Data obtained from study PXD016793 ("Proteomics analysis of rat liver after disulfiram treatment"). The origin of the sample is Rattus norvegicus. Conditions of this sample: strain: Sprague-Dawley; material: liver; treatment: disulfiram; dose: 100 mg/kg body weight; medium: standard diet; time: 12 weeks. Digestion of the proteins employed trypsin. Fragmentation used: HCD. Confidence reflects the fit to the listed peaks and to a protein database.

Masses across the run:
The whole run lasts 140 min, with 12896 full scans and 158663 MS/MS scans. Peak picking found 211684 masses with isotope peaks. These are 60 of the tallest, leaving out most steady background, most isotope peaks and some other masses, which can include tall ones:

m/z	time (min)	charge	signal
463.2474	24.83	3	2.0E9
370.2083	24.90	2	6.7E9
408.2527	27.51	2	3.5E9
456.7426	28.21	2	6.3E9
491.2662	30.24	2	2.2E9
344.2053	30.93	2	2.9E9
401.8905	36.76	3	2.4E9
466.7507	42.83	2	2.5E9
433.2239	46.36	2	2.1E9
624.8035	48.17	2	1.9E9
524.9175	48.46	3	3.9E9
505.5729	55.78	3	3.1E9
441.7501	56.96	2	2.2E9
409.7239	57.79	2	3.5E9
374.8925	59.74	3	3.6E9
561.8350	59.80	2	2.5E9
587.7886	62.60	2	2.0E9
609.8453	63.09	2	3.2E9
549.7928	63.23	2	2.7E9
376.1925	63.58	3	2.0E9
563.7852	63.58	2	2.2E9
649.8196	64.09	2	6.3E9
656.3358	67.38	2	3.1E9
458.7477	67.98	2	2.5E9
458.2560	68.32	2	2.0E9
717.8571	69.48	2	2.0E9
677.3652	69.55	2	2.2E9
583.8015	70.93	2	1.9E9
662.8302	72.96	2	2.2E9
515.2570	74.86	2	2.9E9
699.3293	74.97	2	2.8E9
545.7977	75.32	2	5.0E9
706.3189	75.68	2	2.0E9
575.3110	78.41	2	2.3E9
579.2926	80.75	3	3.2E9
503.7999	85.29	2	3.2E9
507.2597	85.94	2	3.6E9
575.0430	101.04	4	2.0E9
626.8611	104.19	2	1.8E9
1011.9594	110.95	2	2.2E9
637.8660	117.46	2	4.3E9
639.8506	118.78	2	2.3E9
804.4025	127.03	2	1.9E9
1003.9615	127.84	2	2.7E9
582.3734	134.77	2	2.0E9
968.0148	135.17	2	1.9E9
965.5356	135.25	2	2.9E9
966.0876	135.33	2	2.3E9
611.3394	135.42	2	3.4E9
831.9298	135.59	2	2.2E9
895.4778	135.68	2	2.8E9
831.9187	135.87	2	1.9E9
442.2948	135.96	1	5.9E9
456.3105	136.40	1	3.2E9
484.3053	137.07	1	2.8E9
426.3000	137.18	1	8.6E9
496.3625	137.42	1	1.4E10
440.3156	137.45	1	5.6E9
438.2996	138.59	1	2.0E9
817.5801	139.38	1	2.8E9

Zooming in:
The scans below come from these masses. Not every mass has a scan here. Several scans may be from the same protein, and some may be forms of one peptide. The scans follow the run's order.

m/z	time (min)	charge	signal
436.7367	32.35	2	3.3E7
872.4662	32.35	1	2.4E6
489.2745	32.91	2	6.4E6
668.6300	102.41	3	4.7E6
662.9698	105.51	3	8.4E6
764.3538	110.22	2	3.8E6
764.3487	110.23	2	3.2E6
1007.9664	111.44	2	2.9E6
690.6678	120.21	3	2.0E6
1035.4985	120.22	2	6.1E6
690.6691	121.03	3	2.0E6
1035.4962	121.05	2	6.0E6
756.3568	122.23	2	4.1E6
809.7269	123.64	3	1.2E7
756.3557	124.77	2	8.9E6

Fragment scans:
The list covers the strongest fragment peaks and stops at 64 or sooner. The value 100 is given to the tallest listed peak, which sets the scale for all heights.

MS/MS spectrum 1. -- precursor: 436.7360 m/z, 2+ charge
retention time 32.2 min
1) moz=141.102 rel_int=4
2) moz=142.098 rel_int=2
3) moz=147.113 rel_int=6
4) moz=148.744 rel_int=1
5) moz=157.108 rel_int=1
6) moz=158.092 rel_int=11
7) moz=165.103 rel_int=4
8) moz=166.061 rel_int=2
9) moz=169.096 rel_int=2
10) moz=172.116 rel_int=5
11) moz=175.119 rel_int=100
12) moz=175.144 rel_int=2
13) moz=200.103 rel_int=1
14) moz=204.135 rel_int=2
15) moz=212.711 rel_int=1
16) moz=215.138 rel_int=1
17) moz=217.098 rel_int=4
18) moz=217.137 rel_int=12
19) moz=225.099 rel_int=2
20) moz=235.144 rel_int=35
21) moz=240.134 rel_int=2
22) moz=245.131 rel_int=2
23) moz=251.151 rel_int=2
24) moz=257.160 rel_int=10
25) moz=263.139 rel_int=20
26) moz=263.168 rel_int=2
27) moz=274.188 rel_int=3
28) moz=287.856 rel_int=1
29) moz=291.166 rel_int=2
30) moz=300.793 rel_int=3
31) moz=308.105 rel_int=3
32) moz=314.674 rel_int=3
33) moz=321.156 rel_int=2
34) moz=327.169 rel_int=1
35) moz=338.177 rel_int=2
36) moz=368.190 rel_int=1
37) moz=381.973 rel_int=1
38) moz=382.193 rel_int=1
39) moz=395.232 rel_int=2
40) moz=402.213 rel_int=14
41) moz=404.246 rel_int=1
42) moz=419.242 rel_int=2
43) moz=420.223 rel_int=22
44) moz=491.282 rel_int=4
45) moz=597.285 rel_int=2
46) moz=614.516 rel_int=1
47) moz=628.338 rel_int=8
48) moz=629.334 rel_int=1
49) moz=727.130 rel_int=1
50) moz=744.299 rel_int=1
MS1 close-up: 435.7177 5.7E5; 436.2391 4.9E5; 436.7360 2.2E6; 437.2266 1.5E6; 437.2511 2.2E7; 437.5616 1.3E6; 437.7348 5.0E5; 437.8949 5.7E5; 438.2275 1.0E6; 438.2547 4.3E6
Candidate sequences:
1. MIHSLSGK 90%
Assigned peaks:
- 147.11: y1
- 204.14: y2
- 217.14: a2
- 245.13: b2
- 291.17: y3
- 314.67: y6++
- 382.19: b3
- 404.25: y4
- 491.28: y5
- 628.34: y6

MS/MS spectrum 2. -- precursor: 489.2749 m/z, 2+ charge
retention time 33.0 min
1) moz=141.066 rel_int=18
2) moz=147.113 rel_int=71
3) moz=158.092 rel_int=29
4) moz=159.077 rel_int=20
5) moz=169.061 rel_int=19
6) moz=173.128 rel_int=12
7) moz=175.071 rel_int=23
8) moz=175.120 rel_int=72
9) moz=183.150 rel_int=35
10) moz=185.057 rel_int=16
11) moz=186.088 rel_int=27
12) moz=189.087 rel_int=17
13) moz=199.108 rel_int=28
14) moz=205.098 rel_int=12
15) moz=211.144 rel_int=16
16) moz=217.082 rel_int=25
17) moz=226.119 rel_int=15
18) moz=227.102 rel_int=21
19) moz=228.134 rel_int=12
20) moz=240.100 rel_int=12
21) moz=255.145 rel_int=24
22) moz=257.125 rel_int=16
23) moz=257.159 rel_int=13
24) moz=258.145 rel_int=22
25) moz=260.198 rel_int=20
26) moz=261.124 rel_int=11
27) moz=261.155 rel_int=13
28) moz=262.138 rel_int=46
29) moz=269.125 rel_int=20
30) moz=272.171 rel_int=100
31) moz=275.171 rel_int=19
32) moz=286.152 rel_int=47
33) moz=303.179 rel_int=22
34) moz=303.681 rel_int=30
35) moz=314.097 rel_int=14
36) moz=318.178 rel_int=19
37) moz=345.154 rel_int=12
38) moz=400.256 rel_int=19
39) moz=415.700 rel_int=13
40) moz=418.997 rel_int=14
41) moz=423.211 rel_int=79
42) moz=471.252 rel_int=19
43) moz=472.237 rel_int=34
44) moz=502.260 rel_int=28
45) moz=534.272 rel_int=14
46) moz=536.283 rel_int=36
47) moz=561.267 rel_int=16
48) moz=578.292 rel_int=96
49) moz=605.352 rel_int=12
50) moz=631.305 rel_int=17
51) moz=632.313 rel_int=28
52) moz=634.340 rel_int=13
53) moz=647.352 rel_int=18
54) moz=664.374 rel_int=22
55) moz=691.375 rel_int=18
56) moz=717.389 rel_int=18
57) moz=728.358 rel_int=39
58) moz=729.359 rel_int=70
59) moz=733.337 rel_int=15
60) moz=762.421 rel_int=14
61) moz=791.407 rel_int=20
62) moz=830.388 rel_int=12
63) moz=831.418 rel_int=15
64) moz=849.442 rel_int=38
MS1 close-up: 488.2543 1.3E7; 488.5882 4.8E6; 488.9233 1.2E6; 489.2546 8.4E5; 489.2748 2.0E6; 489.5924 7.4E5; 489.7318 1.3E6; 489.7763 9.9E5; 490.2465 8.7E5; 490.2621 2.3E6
Candidate sequences:
1. KSAIPYGNK 99%
Assigned peaks:
- 147.11: y1
- 199.11: b2-NH3
- 261.16: y2
- 318.18: y3
- 400.26: b4
- 561.27: y5-NH3
- 578.29: y5
- 691.38: y6
- 717.39: b7
- 762.42: y7
- 849.44: y8
Probably mixed in: ERHPLTPETEPR, charge 3, m/z 487.92; its peaks: y1 175.12, y2 272.17, b2 286.15, b3 423.21, y4 502.26, y5 631.31, y6 728.36

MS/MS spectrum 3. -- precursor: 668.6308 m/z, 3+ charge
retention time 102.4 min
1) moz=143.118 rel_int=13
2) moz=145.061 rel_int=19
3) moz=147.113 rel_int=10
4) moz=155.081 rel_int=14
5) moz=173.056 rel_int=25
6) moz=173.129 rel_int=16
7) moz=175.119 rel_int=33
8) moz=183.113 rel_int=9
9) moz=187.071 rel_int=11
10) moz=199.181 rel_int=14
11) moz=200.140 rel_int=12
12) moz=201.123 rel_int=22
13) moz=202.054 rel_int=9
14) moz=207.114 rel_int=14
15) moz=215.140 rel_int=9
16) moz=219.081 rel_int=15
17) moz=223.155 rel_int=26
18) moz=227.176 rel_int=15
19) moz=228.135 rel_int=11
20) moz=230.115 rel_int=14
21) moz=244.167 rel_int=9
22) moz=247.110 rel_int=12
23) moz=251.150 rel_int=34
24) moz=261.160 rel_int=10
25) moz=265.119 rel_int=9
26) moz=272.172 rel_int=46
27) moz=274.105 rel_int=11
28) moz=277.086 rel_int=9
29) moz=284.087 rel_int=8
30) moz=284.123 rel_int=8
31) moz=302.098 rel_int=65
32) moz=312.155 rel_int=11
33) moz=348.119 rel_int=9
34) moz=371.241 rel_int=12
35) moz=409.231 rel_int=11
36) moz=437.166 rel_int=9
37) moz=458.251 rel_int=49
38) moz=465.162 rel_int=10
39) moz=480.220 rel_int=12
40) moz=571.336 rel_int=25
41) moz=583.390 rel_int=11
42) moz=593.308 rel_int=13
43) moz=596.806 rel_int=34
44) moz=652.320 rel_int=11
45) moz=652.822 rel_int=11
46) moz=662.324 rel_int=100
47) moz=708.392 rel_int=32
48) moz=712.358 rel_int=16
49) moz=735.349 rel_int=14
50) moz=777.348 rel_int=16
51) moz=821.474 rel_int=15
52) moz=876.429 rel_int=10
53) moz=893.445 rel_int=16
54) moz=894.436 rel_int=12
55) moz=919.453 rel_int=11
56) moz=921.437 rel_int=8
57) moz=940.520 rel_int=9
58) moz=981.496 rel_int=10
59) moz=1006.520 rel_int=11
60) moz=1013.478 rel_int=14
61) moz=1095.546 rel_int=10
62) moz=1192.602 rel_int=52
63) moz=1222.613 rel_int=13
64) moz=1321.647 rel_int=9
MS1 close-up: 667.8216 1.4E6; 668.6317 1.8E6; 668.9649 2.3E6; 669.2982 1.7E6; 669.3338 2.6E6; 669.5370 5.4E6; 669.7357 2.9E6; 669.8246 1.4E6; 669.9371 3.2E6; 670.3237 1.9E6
Candidate sequences:
1. N(deam)GEYAM(ox)EPNC(cam)LHIWPR 98%
Assigned peaks:
- 145.06: a2
- 173.06: b2
- 175.12: y1
- 187.07: int(GE)
- 219.08: int(AM(ox))
- 223.16: int(LH-CO)
- 251.15: int(LH)
- 272.17: y2
- 274.11: a3
- 277.09: int(M(ox)E)
- 284.09: b3-H2O
- 302.10: b3
- 348.12: int(AM(ox)E)
- 437.17: a4
- 458.25: y3
- 465.16: b4
- 571.34: y4
- 596.81: y9++
- 652.32: y10-H2O++
- 652.82: y10-H2O++ M+1
- 708.39: y5
- 821.47: y6
- 1095.55: y8
- 1192.60: y9
- 1321.65: y10

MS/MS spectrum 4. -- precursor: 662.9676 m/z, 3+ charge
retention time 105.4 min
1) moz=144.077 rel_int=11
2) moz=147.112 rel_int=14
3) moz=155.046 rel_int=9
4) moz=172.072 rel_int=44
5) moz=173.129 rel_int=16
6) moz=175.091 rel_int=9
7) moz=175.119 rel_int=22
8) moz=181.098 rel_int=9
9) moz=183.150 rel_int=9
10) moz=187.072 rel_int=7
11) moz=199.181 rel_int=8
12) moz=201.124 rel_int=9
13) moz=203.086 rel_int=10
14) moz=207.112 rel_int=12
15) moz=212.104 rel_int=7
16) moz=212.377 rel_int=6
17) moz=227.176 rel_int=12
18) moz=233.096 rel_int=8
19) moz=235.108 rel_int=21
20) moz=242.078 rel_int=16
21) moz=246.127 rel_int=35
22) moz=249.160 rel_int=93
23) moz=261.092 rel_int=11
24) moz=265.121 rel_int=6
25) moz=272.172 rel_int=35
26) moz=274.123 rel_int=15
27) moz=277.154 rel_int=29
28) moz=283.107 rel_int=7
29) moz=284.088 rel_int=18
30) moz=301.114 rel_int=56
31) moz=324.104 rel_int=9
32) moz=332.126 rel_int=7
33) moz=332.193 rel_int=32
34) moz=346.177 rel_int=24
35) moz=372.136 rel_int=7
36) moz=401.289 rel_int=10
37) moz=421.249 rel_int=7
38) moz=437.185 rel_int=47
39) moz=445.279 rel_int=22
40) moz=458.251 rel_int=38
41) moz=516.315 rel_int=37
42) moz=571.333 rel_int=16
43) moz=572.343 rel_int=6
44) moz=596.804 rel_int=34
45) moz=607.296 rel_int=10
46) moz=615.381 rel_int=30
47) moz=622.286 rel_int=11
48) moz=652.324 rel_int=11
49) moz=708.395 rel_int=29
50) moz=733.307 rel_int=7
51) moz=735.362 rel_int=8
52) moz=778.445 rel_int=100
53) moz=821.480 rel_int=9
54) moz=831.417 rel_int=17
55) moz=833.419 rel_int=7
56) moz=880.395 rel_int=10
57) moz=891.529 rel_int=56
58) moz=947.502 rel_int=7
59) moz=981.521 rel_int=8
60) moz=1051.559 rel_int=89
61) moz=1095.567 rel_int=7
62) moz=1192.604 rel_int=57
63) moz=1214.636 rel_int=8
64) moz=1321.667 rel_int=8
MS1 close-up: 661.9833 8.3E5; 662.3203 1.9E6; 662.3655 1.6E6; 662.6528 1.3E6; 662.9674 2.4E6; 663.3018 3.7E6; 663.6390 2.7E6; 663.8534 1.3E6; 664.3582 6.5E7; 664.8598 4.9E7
Relative to scan 3, this peptide measures about 16.99 Da lighter. The peaks in common include that scan's y1, y2, y3, y4, y5, y6, y9 and y9++.
Candidate sequences:
1. NGEYAMEPNC(cam)LHIWPR 99%
Assigned peaks:
- 144.08: a2
- 155.05: b2-NH3
- 172.07: b2
- 175.12: y1
- 272.17: y2
- 283.11: b3-H2O
- 284.09: b3-NH3
- 301.11: b3
- 332.13: int(AME)
- 372.14: int(PNC(cam))
- 458.25: y3
- 571.33: y4
- 596.80: y9++
- 652.32: y10-H2O++
- 708.40: y5
- 735.36: int(PNC(cam)LHI)
- 821.48: y6
- 1192.60: y9

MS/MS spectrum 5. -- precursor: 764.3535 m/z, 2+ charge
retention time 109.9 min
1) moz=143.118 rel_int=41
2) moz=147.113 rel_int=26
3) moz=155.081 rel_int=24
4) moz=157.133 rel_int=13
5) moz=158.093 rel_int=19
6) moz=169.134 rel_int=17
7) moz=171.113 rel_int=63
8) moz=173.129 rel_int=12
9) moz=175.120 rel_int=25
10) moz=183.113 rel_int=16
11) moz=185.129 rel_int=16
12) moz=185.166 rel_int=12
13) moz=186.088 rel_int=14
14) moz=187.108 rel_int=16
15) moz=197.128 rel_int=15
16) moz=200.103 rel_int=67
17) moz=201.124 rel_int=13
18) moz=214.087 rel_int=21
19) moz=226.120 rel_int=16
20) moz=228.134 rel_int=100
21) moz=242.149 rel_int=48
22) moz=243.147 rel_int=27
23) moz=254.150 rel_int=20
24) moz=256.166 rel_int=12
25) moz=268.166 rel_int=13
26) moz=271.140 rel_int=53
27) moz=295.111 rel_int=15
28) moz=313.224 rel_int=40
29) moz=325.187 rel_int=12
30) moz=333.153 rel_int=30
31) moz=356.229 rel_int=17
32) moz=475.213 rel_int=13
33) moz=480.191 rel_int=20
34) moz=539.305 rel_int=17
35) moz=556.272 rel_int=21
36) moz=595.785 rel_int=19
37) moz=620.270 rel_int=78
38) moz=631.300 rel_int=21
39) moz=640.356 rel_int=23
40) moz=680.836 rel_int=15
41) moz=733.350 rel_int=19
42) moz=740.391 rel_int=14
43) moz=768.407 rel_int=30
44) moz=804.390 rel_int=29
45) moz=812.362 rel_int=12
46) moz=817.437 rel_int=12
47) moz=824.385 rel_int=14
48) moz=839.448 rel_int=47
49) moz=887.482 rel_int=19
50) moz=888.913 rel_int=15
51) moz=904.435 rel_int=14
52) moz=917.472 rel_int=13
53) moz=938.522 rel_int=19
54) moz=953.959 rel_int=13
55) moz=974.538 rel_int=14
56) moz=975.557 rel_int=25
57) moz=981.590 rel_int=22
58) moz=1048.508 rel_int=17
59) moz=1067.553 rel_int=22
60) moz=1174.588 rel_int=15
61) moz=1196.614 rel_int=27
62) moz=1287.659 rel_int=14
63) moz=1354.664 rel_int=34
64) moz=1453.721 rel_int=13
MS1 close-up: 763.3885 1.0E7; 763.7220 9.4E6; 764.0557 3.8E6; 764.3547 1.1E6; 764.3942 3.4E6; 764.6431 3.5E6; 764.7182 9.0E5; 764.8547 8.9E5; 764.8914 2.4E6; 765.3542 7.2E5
Candidate sequences:
1. NAFM(ox)MIALPNM(ox)DK 99%
Assigned peaks:
- 147.11: y1
- 158.09: a2
- 186.09: b2
- 333.15: b3
- 480.19: b4
- 556.27: y5-CH4SO
- 620.27: y5
- 733.35: y6
- 740.39: y7-CH4SO
- 804.39: y7
- 917.47: y8
- 1048.51: y9

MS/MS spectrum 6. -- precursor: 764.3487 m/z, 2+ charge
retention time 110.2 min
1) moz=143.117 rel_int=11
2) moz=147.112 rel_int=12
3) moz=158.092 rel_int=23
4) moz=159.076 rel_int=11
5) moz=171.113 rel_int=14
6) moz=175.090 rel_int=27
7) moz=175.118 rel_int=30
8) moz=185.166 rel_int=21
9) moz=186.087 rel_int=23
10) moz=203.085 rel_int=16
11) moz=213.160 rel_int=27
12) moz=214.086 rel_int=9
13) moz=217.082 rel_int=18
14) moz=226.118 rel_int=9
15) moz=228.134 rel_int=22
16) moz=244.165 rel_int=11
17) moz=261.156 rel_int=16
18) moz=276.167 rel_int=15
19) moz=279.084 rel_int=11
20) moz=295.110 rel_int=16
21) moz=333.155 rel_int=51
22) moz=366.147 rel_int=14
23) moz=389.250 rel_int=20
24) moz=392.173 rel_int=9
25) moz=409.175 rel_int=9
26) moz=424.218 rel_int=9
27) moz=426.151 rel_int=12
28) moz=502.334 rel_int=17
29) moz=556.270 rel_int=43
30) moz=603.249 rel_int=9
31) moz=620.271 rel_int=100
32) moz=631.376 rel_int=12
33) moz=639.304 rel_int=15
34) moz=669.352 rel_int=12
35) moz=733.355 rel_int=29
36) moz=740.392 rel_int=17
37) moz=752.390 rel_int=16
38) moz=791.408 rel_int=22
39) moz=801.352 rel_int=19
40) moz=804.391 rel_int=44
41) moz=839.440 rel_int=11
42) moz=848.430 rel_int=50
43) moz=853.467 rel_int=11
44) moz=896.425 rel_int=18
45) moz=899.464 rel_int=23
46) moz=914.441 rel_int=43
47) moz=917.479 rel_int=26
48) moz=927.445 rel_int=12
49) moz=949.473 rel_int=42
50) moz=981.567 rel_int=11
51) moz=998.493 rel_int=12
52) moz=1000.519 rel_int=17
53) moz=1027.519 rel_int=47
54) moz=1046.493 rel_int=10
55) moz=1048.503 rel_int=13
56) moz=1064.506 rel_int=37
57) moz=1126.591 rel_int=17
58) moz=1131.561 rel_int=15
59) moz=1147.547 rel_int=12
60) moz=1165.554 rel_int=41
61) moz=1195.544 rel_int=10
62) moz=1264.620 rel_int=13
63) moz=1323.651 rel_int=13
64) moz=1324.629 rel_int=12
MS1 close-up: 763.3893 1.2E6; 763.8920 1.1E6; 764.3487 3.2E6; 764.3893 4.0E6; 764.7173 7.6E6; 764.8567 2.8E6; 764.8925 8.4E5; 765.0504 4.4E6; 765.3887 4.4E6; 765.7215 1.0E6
Same precursor as scan 5 and at about the same time. A modification may sit on another residue here, which would move the fragments between the two sites. The peaks in common include that scan's b2, b3, y1, y5, y6, y7 and y8.
Candidate sequences:
1. NAFMM(ox)IALPNM(ox)DK 85%
2. NAFM(ox)MIALPNM(ox)DK 5%
The doubt is over which residue is modified.
Assigned peaks, assuming the first:
- 147.11: y1
- 158.09: a2
- 186.09: b2
- 333.16: b3
- 409.18: y3
- 426.15: int(FMM(ox))
- 556.27: y5-CH4SO
- 603.25: y5-NH3
- 620.27: y5
- 669.35: y6-CH4SO
- 733.36: y6
- 740.39: y7-CH4SO
- 804.39: y7
- 899.46: y8-H2O
- 917.48: y8
- 1046.49: y9-H2O
- 1064.51: y9
- 1195.54: y10

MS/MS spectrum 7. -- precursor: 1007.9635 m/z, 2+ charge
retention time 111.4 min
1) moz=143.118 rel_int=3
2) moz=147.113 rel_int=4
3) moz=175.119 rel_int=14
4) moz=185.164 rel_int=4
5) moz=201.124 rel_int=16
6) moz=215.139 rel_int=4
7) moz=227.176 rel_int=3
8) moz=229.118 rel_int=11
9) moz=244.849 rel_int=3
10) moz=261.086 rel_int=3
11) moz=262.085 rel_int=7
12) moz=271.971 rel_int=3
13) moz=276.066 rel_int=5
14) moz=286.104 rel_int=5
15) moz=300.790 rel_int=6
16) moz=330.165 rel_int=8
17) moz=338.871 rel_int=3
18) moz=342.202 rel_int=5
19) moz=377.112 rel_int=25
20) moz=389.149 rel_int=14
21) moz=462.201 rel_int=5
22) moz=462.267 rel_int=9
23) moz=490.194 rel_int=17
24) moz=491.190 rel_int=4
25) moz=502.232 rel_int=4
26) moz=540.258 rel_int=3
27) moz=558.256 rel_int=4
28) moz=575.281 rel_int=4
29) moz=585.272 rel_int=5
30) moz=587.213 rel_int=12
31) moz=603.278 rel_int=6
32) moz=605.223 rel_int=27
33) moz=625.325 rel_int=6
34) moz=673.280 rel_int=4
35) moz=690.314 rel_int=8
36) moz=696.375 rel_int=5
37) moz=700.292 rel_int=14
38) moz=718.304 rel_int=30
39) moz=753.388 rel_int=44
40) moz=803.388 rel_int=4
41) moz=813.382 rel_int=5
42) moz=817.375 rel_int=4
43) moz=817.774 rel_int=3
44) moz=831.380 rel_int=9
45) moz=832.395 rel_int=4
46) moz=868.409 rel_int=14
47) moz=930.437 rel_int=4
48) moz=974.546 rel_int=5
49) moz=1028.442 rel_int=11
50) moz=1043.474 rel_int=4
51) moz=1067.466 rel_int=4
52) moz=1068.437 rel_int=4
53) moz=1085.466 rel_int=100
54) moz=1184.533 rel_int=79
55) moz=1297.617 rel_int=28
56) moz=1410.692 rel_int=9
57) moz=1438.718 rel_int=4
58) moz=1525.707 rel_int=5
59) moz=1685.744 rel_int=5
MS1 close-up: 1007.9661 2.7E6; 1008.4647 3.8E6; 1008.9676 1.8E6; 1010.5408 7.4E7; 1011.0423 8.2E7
Candidate sequences:
1. DITC(cam)DLIVGC(cam)DGAYSTVR 99%
Assigned peaks:
- 175.12: y1
- 201.12: a2
- 215.14: int(IT)
- 227.18: int(LI)
- 229.12: b2
- 262.09: int(TC(cam))
- 276.07: int(C(cam)D)
- 330.17: b3
- 342.20: int(DLI)
- 377.11: int(TC(cam)D)
- 389.15: int(C(cam)DL)
- 462.20: a4
- 462.27: y4
- 490.19: b4
- 502.23: int(C(cam)DLI)
- 587.21: b5-H2O
- 605.22: b5
- 625.33: y5
- 690.31: a6
- 696.38: y6
- 700.29: b6-H2O
- 718.30: b6
- 753.39: y7
- 813.38: b7-H2O
- 831.38: b7
- 868.41: y8
- 1028.44: y9
- 1067.47: y10-H2O
- 1068.44: y10-NH3
- 1085.47: y10
- 1184.53: y11
- 1297.62: y12
- 1410.69: y13
- 1525.71: y14
- 1685.74: y15

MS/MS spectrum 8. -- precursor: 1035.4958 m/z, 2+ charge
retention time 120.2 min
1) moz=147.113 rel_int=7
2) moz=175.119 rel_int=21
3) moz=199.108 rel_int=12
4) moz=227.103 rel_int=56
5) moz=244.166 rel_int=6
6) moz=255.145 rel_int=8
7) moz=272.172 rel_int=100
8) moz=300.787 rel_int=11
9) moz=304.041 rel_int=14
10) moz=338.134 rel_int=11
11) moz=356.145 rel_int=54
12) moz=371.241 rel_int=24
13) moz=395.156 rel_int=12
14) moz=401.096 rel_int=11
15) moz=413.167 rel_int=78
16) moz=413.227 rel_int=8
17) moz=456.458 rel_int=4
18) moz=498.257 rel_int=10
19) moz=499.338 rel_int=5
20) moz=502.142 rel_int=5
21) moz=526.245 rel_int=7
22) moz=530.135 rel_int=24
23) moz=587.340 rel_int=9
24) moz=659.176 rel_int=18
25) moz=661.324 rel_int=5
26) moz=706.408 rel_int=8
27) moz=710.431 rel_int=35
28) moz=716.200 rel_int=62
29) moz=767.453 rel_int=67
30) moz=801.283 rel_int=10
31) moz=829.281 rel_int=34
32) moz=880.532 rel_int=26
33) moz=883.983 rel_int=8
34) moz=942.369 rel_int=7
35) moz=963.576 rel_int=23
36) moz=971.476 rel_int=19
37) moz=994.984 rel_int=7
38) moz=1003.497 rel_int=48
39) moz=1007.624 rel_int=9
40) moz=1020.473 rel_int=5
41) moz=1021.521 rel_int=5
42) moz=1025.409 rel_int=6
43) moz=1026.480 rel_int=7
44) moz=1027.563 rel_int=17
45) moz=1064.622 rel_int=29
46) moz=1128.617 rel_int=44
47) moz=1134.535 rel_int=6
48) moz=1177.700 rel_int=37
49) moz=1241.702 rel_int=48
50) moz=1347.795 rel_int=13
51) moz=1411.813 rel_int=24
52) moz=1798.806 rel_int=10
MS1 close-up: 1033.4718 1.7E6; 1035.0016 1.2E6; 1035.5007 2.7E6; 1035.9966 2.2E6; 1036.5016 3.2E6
Candidate sequences:
1. C(pyrocam)C(cam)PEEGILTM(ox)LGPNKVPR 90%
Assigned peaks:
- 175.12: y1
- 199.11: int(PE-CO)
- 227.10: int(PE)
- 255.15: y2-NH3
- 272.17: y2
- 304.04: b2
- 338.13: int(PEE-H2O)
- 356.15: int(PEE)
- 371.24: y3
- 401.10: b3
- 413.17: int(PEEG)
- 499.34: y4
- 502.14: a4
- 530.14: b4
- 659.18: b5
- 706.41: y13++
- 710.43: y6
- 716.20: b6
- 767.45: y7
- 829.28: b7
- 880.53: y8
- 883.98: y16++
- 942.37: b8
- 963.58: y9-CH4SO
- 1003.50: precursor-CH4SO++
- 1025.41: b9-H2O
- 1026.48: precursor-H2O++
- 1027.56: y9
- 1064.62: y10-CH4SO
- 1128.62: y10
- 1177.70: y11-CH4SO
- 1241.70: y11
- 1411.81: y13
- 1798.81: b16

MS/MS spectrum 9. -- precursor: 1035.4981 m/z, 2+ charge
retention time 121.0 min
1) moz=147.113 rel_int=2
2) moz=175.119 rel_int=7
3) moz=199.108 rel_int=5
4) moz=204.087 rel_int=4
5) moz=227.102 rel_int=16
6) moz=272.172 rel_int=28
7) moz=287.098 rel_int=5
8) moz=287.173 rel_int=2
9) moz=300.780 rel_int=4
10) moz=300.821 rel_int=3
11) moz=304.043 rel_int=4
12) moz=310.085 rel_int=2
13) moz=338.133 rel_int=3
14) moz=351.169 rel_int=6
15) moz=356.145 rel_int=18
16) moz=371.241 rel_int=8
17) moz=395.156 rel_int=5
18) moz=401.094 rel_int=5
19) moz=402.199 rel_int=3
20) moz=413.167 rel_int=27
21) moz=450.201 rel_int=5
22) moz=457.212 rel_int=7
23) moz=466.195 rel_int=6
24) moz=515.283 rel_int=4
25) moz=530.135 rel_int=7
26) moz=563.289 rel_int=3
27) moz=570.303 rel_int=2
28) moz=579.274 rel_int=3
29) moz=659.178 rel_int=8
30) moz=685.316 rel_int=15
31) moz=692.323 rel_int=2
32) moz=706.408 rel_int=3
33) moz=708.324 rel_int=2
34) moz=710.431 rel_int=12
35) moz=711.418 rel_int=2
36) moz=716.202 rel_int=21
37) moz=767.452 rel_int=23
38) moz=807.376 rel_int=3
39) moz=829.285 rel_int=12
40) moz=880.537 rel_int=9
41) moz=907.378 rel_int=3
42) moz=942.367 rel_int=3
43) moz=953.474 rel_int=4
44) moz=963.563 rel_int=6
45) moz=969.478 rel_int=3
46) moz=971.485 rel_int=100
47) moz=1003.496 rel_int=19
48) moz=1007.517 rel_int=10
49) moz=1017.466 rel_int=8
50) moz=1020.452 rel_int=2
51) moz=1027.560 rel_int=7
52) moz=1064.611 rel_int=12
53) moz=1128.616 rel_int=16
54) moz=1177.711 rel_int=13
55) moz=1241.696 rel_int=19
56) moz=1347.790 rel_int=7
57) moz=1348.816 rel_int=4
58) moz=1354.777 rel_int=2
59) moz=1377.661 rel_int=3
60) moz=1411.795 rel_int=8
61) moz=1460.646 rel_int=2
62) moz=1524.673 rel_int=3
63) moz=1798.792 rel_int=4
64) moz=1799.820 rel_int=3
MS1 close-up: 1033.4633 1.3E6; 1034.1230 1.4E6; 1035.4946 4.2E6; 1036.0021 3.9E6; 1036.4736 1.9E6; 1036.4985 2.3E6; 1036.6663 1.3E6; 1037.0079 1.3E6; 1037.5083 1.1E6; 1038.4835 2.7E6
Same precursor as scan 8. Recurring here: that scan's y6, y7, y8, y9, y10, y11, y13 and y13++.
Candidate sequences:
1. C(pyrocam)C(cam)PEEGILTM(ox)LGPNKVPR 90%
Assigned peaks:
- 175.12: y1
- 272.17: y2
- 304.04: b2
- 338.13: int(PEE-H2O)
- 356.15: int(PEE)
- 371.24: y3
- 401.09: b3
- 413.17: int(PEEG)
- 530.14: b4
- 659.18: b5
- 706.41: y13++
- 710.43: y6
- 716.20: b6
- 767.45: y7
- 829.29: b7
- 880.54: y8
- 942.37: b8
- 1003.50: precursor-CH4SO++
- 1027.56: y9
- 1128.62: y10
- 1177.71: y11-CH4SO
- 1241.70: y11
- 1354.78: y12
- 1411.80: y13
- 1798.79: b16

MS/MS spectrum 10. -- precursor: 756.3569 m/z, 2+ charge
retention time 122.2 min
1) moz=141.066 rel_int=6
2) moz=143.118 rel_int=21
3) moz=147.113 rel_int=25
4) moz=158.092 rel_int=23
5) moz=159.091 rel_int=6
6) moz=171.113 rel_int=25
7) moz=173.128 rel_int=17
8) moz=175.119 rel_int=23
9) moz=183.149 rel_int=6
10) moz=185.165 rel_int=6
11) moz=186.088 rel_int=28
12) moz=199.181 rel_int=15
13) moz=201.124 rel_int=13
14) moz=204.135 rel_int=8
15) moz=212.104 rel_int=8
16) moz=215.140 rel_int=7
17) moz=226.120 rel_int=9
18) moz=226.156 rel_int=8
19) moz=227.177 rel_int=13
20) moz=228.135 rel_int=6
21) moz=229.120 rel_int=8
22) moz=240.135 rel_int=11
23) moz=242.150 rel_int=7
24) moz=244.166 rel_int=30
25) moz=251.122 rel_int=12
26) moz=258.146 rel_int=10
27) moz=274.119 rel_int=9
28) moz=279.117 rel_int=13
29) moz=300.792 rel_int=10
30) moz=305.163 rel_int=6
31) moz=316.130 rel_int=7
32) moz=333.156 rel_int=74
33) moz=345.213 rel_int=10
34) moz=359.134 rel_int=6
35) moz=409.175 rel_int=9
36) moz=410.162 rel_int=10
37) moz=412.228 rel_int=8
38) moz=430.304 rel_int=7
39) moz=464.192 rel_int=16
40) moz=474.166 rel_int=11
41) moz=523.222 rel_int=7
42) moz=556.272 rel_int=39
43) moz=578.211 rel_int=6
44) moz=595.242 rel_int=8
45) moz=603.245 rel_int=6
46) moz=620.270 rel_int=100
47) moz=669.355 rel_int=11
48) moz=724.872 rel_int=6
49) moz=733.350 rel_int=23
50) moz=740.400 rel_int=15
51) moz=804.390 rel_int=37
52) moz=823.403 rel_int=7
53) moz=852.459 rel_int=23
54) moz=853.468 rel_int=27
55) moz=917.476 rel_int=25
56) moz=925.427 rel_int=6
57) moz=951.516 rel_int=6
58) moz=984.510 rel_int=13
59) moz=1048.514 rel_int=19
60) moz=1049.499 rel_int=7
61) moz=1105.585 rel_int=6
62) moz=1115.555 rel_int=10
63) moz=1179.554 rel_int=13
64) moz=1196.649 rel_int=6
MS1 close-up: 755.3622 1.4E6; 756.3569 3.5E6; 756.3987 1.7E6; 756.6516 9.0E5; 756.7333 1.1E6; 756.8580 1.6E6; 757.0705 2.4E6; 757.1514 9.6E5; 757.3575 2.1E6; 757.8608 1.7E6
Against scan 6, the neutral mass is about 15.98 Da lighter. Recurring here: scan 6's b2, b3, y1, y3, y5, y6, y7 and y8. Shifted by that mass: scan 6's y9 to 1048.51, y10 to 1179.55.
Candidate sequences:
1. NAFMMIALPNM(ox)DK 99%
Assigned peaks:
- 147.11: y1
- 158.09: a2
- 186.09: b2
- 212.10: int(PN)
- 251.12: int(FM-CO)
- 279.12: int(FM)
- 305.16: a3
- 316.13: b3-NH3
- 333.16: b3
- 409.18: y3
- 464.19: b4
- 474.17: int(PNM(ox)D)
- 523.22: y4
- 556.27: y5-CH4SO
- 578.21: b5-NH3
- 595.24: b5
- 603.25: y5-NH3
- 620.27: y5
- 669.36: y6-CH4SO
- 733.35: y6
- 804.39: y7
- 917.48: y8
- 1048.51: y9
- 1115.56: y10-CH4SO
- 1179.55: y10

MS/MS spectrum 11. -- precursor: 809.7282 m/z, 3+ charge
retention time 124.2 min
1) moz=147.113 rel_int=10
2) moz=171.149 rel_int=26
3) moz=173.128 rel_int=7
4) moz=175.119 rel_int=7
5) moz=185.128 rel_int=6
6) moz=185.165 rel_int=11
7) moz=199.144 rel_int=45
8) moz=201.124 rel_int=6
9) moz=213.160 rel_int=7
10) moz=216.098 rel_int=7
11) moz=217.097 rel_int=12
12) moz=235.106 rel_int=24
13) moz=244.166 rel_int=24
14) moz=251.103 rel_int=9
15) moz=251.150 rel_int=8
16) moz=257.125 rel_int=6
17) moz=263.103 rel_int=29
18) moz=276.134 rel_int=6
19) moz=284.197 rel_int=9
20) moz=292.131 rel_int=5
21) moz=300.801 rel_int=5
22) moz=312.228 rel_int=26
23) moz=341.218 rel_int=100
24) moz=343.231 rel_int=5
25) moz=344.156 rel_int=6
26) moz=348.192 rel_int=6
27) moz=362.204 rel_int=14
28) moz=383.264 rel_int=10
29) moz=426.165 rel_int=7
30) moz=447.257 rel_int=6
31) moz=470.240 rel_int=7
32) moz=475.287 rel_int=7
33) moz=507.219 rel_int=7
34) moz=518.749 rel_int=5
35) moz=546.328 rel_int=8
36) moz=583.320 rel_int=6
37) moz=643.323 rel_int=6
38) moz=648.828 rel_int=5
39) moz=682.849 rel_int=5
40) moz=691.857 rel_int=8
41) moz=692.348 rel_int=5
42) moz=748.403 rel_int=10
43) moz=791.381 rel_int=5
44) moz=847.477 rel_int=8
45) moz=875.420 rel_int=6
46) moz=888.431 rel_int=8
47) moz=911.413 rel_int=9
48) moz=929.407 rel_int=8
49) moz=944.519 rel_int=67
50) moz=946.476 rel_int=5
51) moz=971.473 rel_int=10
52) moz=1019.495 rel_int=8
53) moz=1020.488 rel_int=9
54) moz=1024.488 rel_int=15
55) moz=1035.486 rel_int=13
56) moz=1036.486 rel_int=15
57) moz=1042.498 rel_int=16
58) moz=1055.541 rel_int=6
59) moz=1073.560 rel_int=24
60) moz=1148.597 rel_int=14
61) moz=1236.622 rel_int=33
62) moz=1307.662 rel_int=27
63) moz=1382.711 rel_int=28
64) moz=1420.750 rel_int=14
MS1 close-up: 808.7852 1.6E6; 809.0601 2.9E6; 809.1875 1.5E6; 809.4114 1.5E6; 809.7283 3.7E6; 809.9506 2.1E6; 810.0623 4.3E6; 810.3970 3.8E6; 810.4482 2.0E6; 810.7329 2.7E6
Candidate sequences:
1. FDYSQQYIPHGYMELTIPPK 90%
Assigned peaks:
- 147.11: y1
- 235.11: a2
- 244.17: y2
- 263.10: b2
- 341.22: y3
- 344.16: int(SQQ)
- 426.17: b3
- 507.22: int(YSQQ)
- 682.85: y12-H2O++
- 691.86: y12++
- 748.40: y13++
- 1073.56: y9-H2O
- 1148.60: y10
- 1382.71: y12

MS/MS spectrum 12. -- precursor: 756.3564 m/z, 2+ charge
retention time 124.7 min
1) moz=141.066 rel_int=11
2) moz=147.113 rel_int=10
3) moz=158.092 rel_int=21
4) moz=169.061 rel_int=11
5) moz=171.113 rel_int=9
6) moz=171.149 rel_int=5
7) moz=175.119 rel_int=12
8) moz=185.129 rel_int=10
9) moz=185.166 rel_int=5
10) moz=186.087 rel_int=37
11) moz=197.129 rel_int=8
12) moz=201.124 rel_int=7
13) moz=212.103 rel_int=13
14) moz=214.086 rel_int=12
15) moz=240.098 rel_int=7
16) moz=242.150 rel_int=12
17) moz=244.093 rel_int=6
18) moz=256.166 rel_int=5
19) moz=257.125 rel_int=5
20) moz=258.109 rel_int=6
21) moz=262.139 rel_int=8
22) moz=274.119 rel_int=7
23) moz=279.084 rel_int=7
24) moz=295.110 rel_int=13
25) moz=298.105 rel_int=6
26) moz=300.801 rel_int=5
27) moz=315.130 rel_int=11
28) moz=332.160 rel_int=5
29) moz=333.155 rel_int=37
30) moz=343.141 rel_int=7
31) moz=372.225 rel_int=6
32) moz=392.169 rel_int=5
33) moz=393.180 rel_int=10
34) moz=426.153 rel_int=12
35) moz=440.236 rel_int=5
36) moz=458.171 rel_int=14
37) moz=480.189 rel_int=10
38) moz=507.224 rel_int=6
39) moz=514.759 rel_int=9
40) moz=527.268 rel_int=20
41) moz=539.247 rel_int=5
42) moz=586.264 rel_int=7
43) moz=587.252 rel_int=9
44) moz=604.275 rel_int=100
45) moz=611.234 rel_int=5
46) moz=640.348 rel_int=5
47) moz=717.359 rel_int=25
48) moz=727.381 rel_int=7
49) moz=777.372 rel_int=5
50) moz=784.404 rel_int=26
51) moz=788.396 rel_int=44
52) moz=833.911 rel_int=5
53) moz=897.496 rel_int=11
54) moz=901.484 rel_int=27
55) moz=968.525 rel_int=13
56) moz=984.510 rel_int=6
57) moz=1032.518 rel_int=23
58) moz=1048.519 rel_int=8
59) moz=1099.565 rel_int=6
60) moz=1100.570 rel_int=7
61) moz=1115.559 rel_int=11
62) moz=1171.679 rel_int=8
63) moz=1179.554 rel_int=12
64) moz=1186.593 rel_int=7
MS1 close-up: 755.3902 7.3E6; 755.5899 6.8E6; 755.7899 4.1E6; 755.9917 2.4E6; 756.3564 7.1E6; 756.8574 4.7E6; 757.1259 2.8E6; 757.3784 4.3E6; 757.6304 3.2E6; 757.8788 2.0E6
Same precursor as scan 10, but 3 min later. A modification may sit on another residue here, which would move the fragments between the two sites. Shared peaks include that scan's b2, b3, y1 and y10.
Candidate sequences:
1. NAFM(ox)MIALPNMDK 95%
2. NAFMM(ox)IALPNMDK 5%
The doubt is over which residue is modified.
Assigned peaks, assuming the first:
- 147.11: y1
- 158.09: a2
- 169.06: b2-NH3
- 185.13: int(IA)
- 186.09: b2
- 212.10: int(PN)
- 262.14: y2
- 279.08: int(M(ox)M)
- 295.11: int(FM(ox))
- 333.16: b3
- 343.14: int(PNM)
- 392.17: int(M(ox)MI)
- 393.18: y3
- 426.15: int(FM(ox)M)
- 458.17: int(PNMD)
- 480.19: b4
- 507.22: y4
- 586.26: y5-H2O
- 587.25: y5-NH3
- 604.28: y5
- 611.23: b5
- 717.36: y6
- 788.40: y7
- 901.48: y8
- 1032.52: y9
- 1115.56: y10-CH4SO
- 1179.55: y10

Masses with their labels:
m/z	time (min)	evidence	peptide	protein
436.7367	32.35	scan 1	MIHSLSGK	Kmo
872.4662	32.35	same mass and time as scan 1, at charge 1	MIHSLSGK	Kmo
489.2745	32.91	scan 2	KSAIPYGNK	Kmo
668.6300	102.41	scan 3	N(deam)GEYAM(ox)EPNC(cam)LHIWPR	Kmo
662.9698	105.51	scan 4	NGEYAMEPNC(cam)LHIWPR	Kmo
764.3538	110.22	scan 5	NAFM(ox)MIALPNM(ox)DK	Kmo
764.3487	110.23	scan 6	NAFMM(ox)IALPNM(ox)DK (site uncertain)	Kmo
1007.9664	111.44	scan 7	DITC(cam)DLIVGC(cam)DGAYSTVR	Kmo
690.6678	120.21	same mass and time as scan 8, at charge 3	C(pyrocam)C(cam)PEEGILTM(ox)LGPNKVPR	Kmo
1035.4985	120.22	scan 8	C(pyrocam)C(cam)PEEGILTM(ox)LGPNKVPR	Kmo
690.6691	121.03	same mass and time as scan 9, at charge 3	C(pyrocam)C(cam)PEEGILTM(ox)LGPNKVPR	Kmo
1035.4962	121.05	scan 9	C(pyrocam)C(cam)PEEGILTM(ox)LGPNKVPR	Kmo
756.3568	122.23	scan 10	NAFMMIALPNM(ox)DK	Kmo
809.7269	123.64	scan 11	FDYSQQYIPHGYMELTIPPK	Kmo
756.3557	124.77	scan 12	NAFM(ox)MIALPNMDK (site uncertain)	Kmo

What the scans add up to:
- Scans 1, 2, 3, 4, 5, 6, 7, 8, 9, 10, 11 and 12: 7 peptides of Kynurenine 3-monooxygenase (Kmo, O88867). These scans cover residues 86-102, 139-174 and 183-231 of its 478 residues.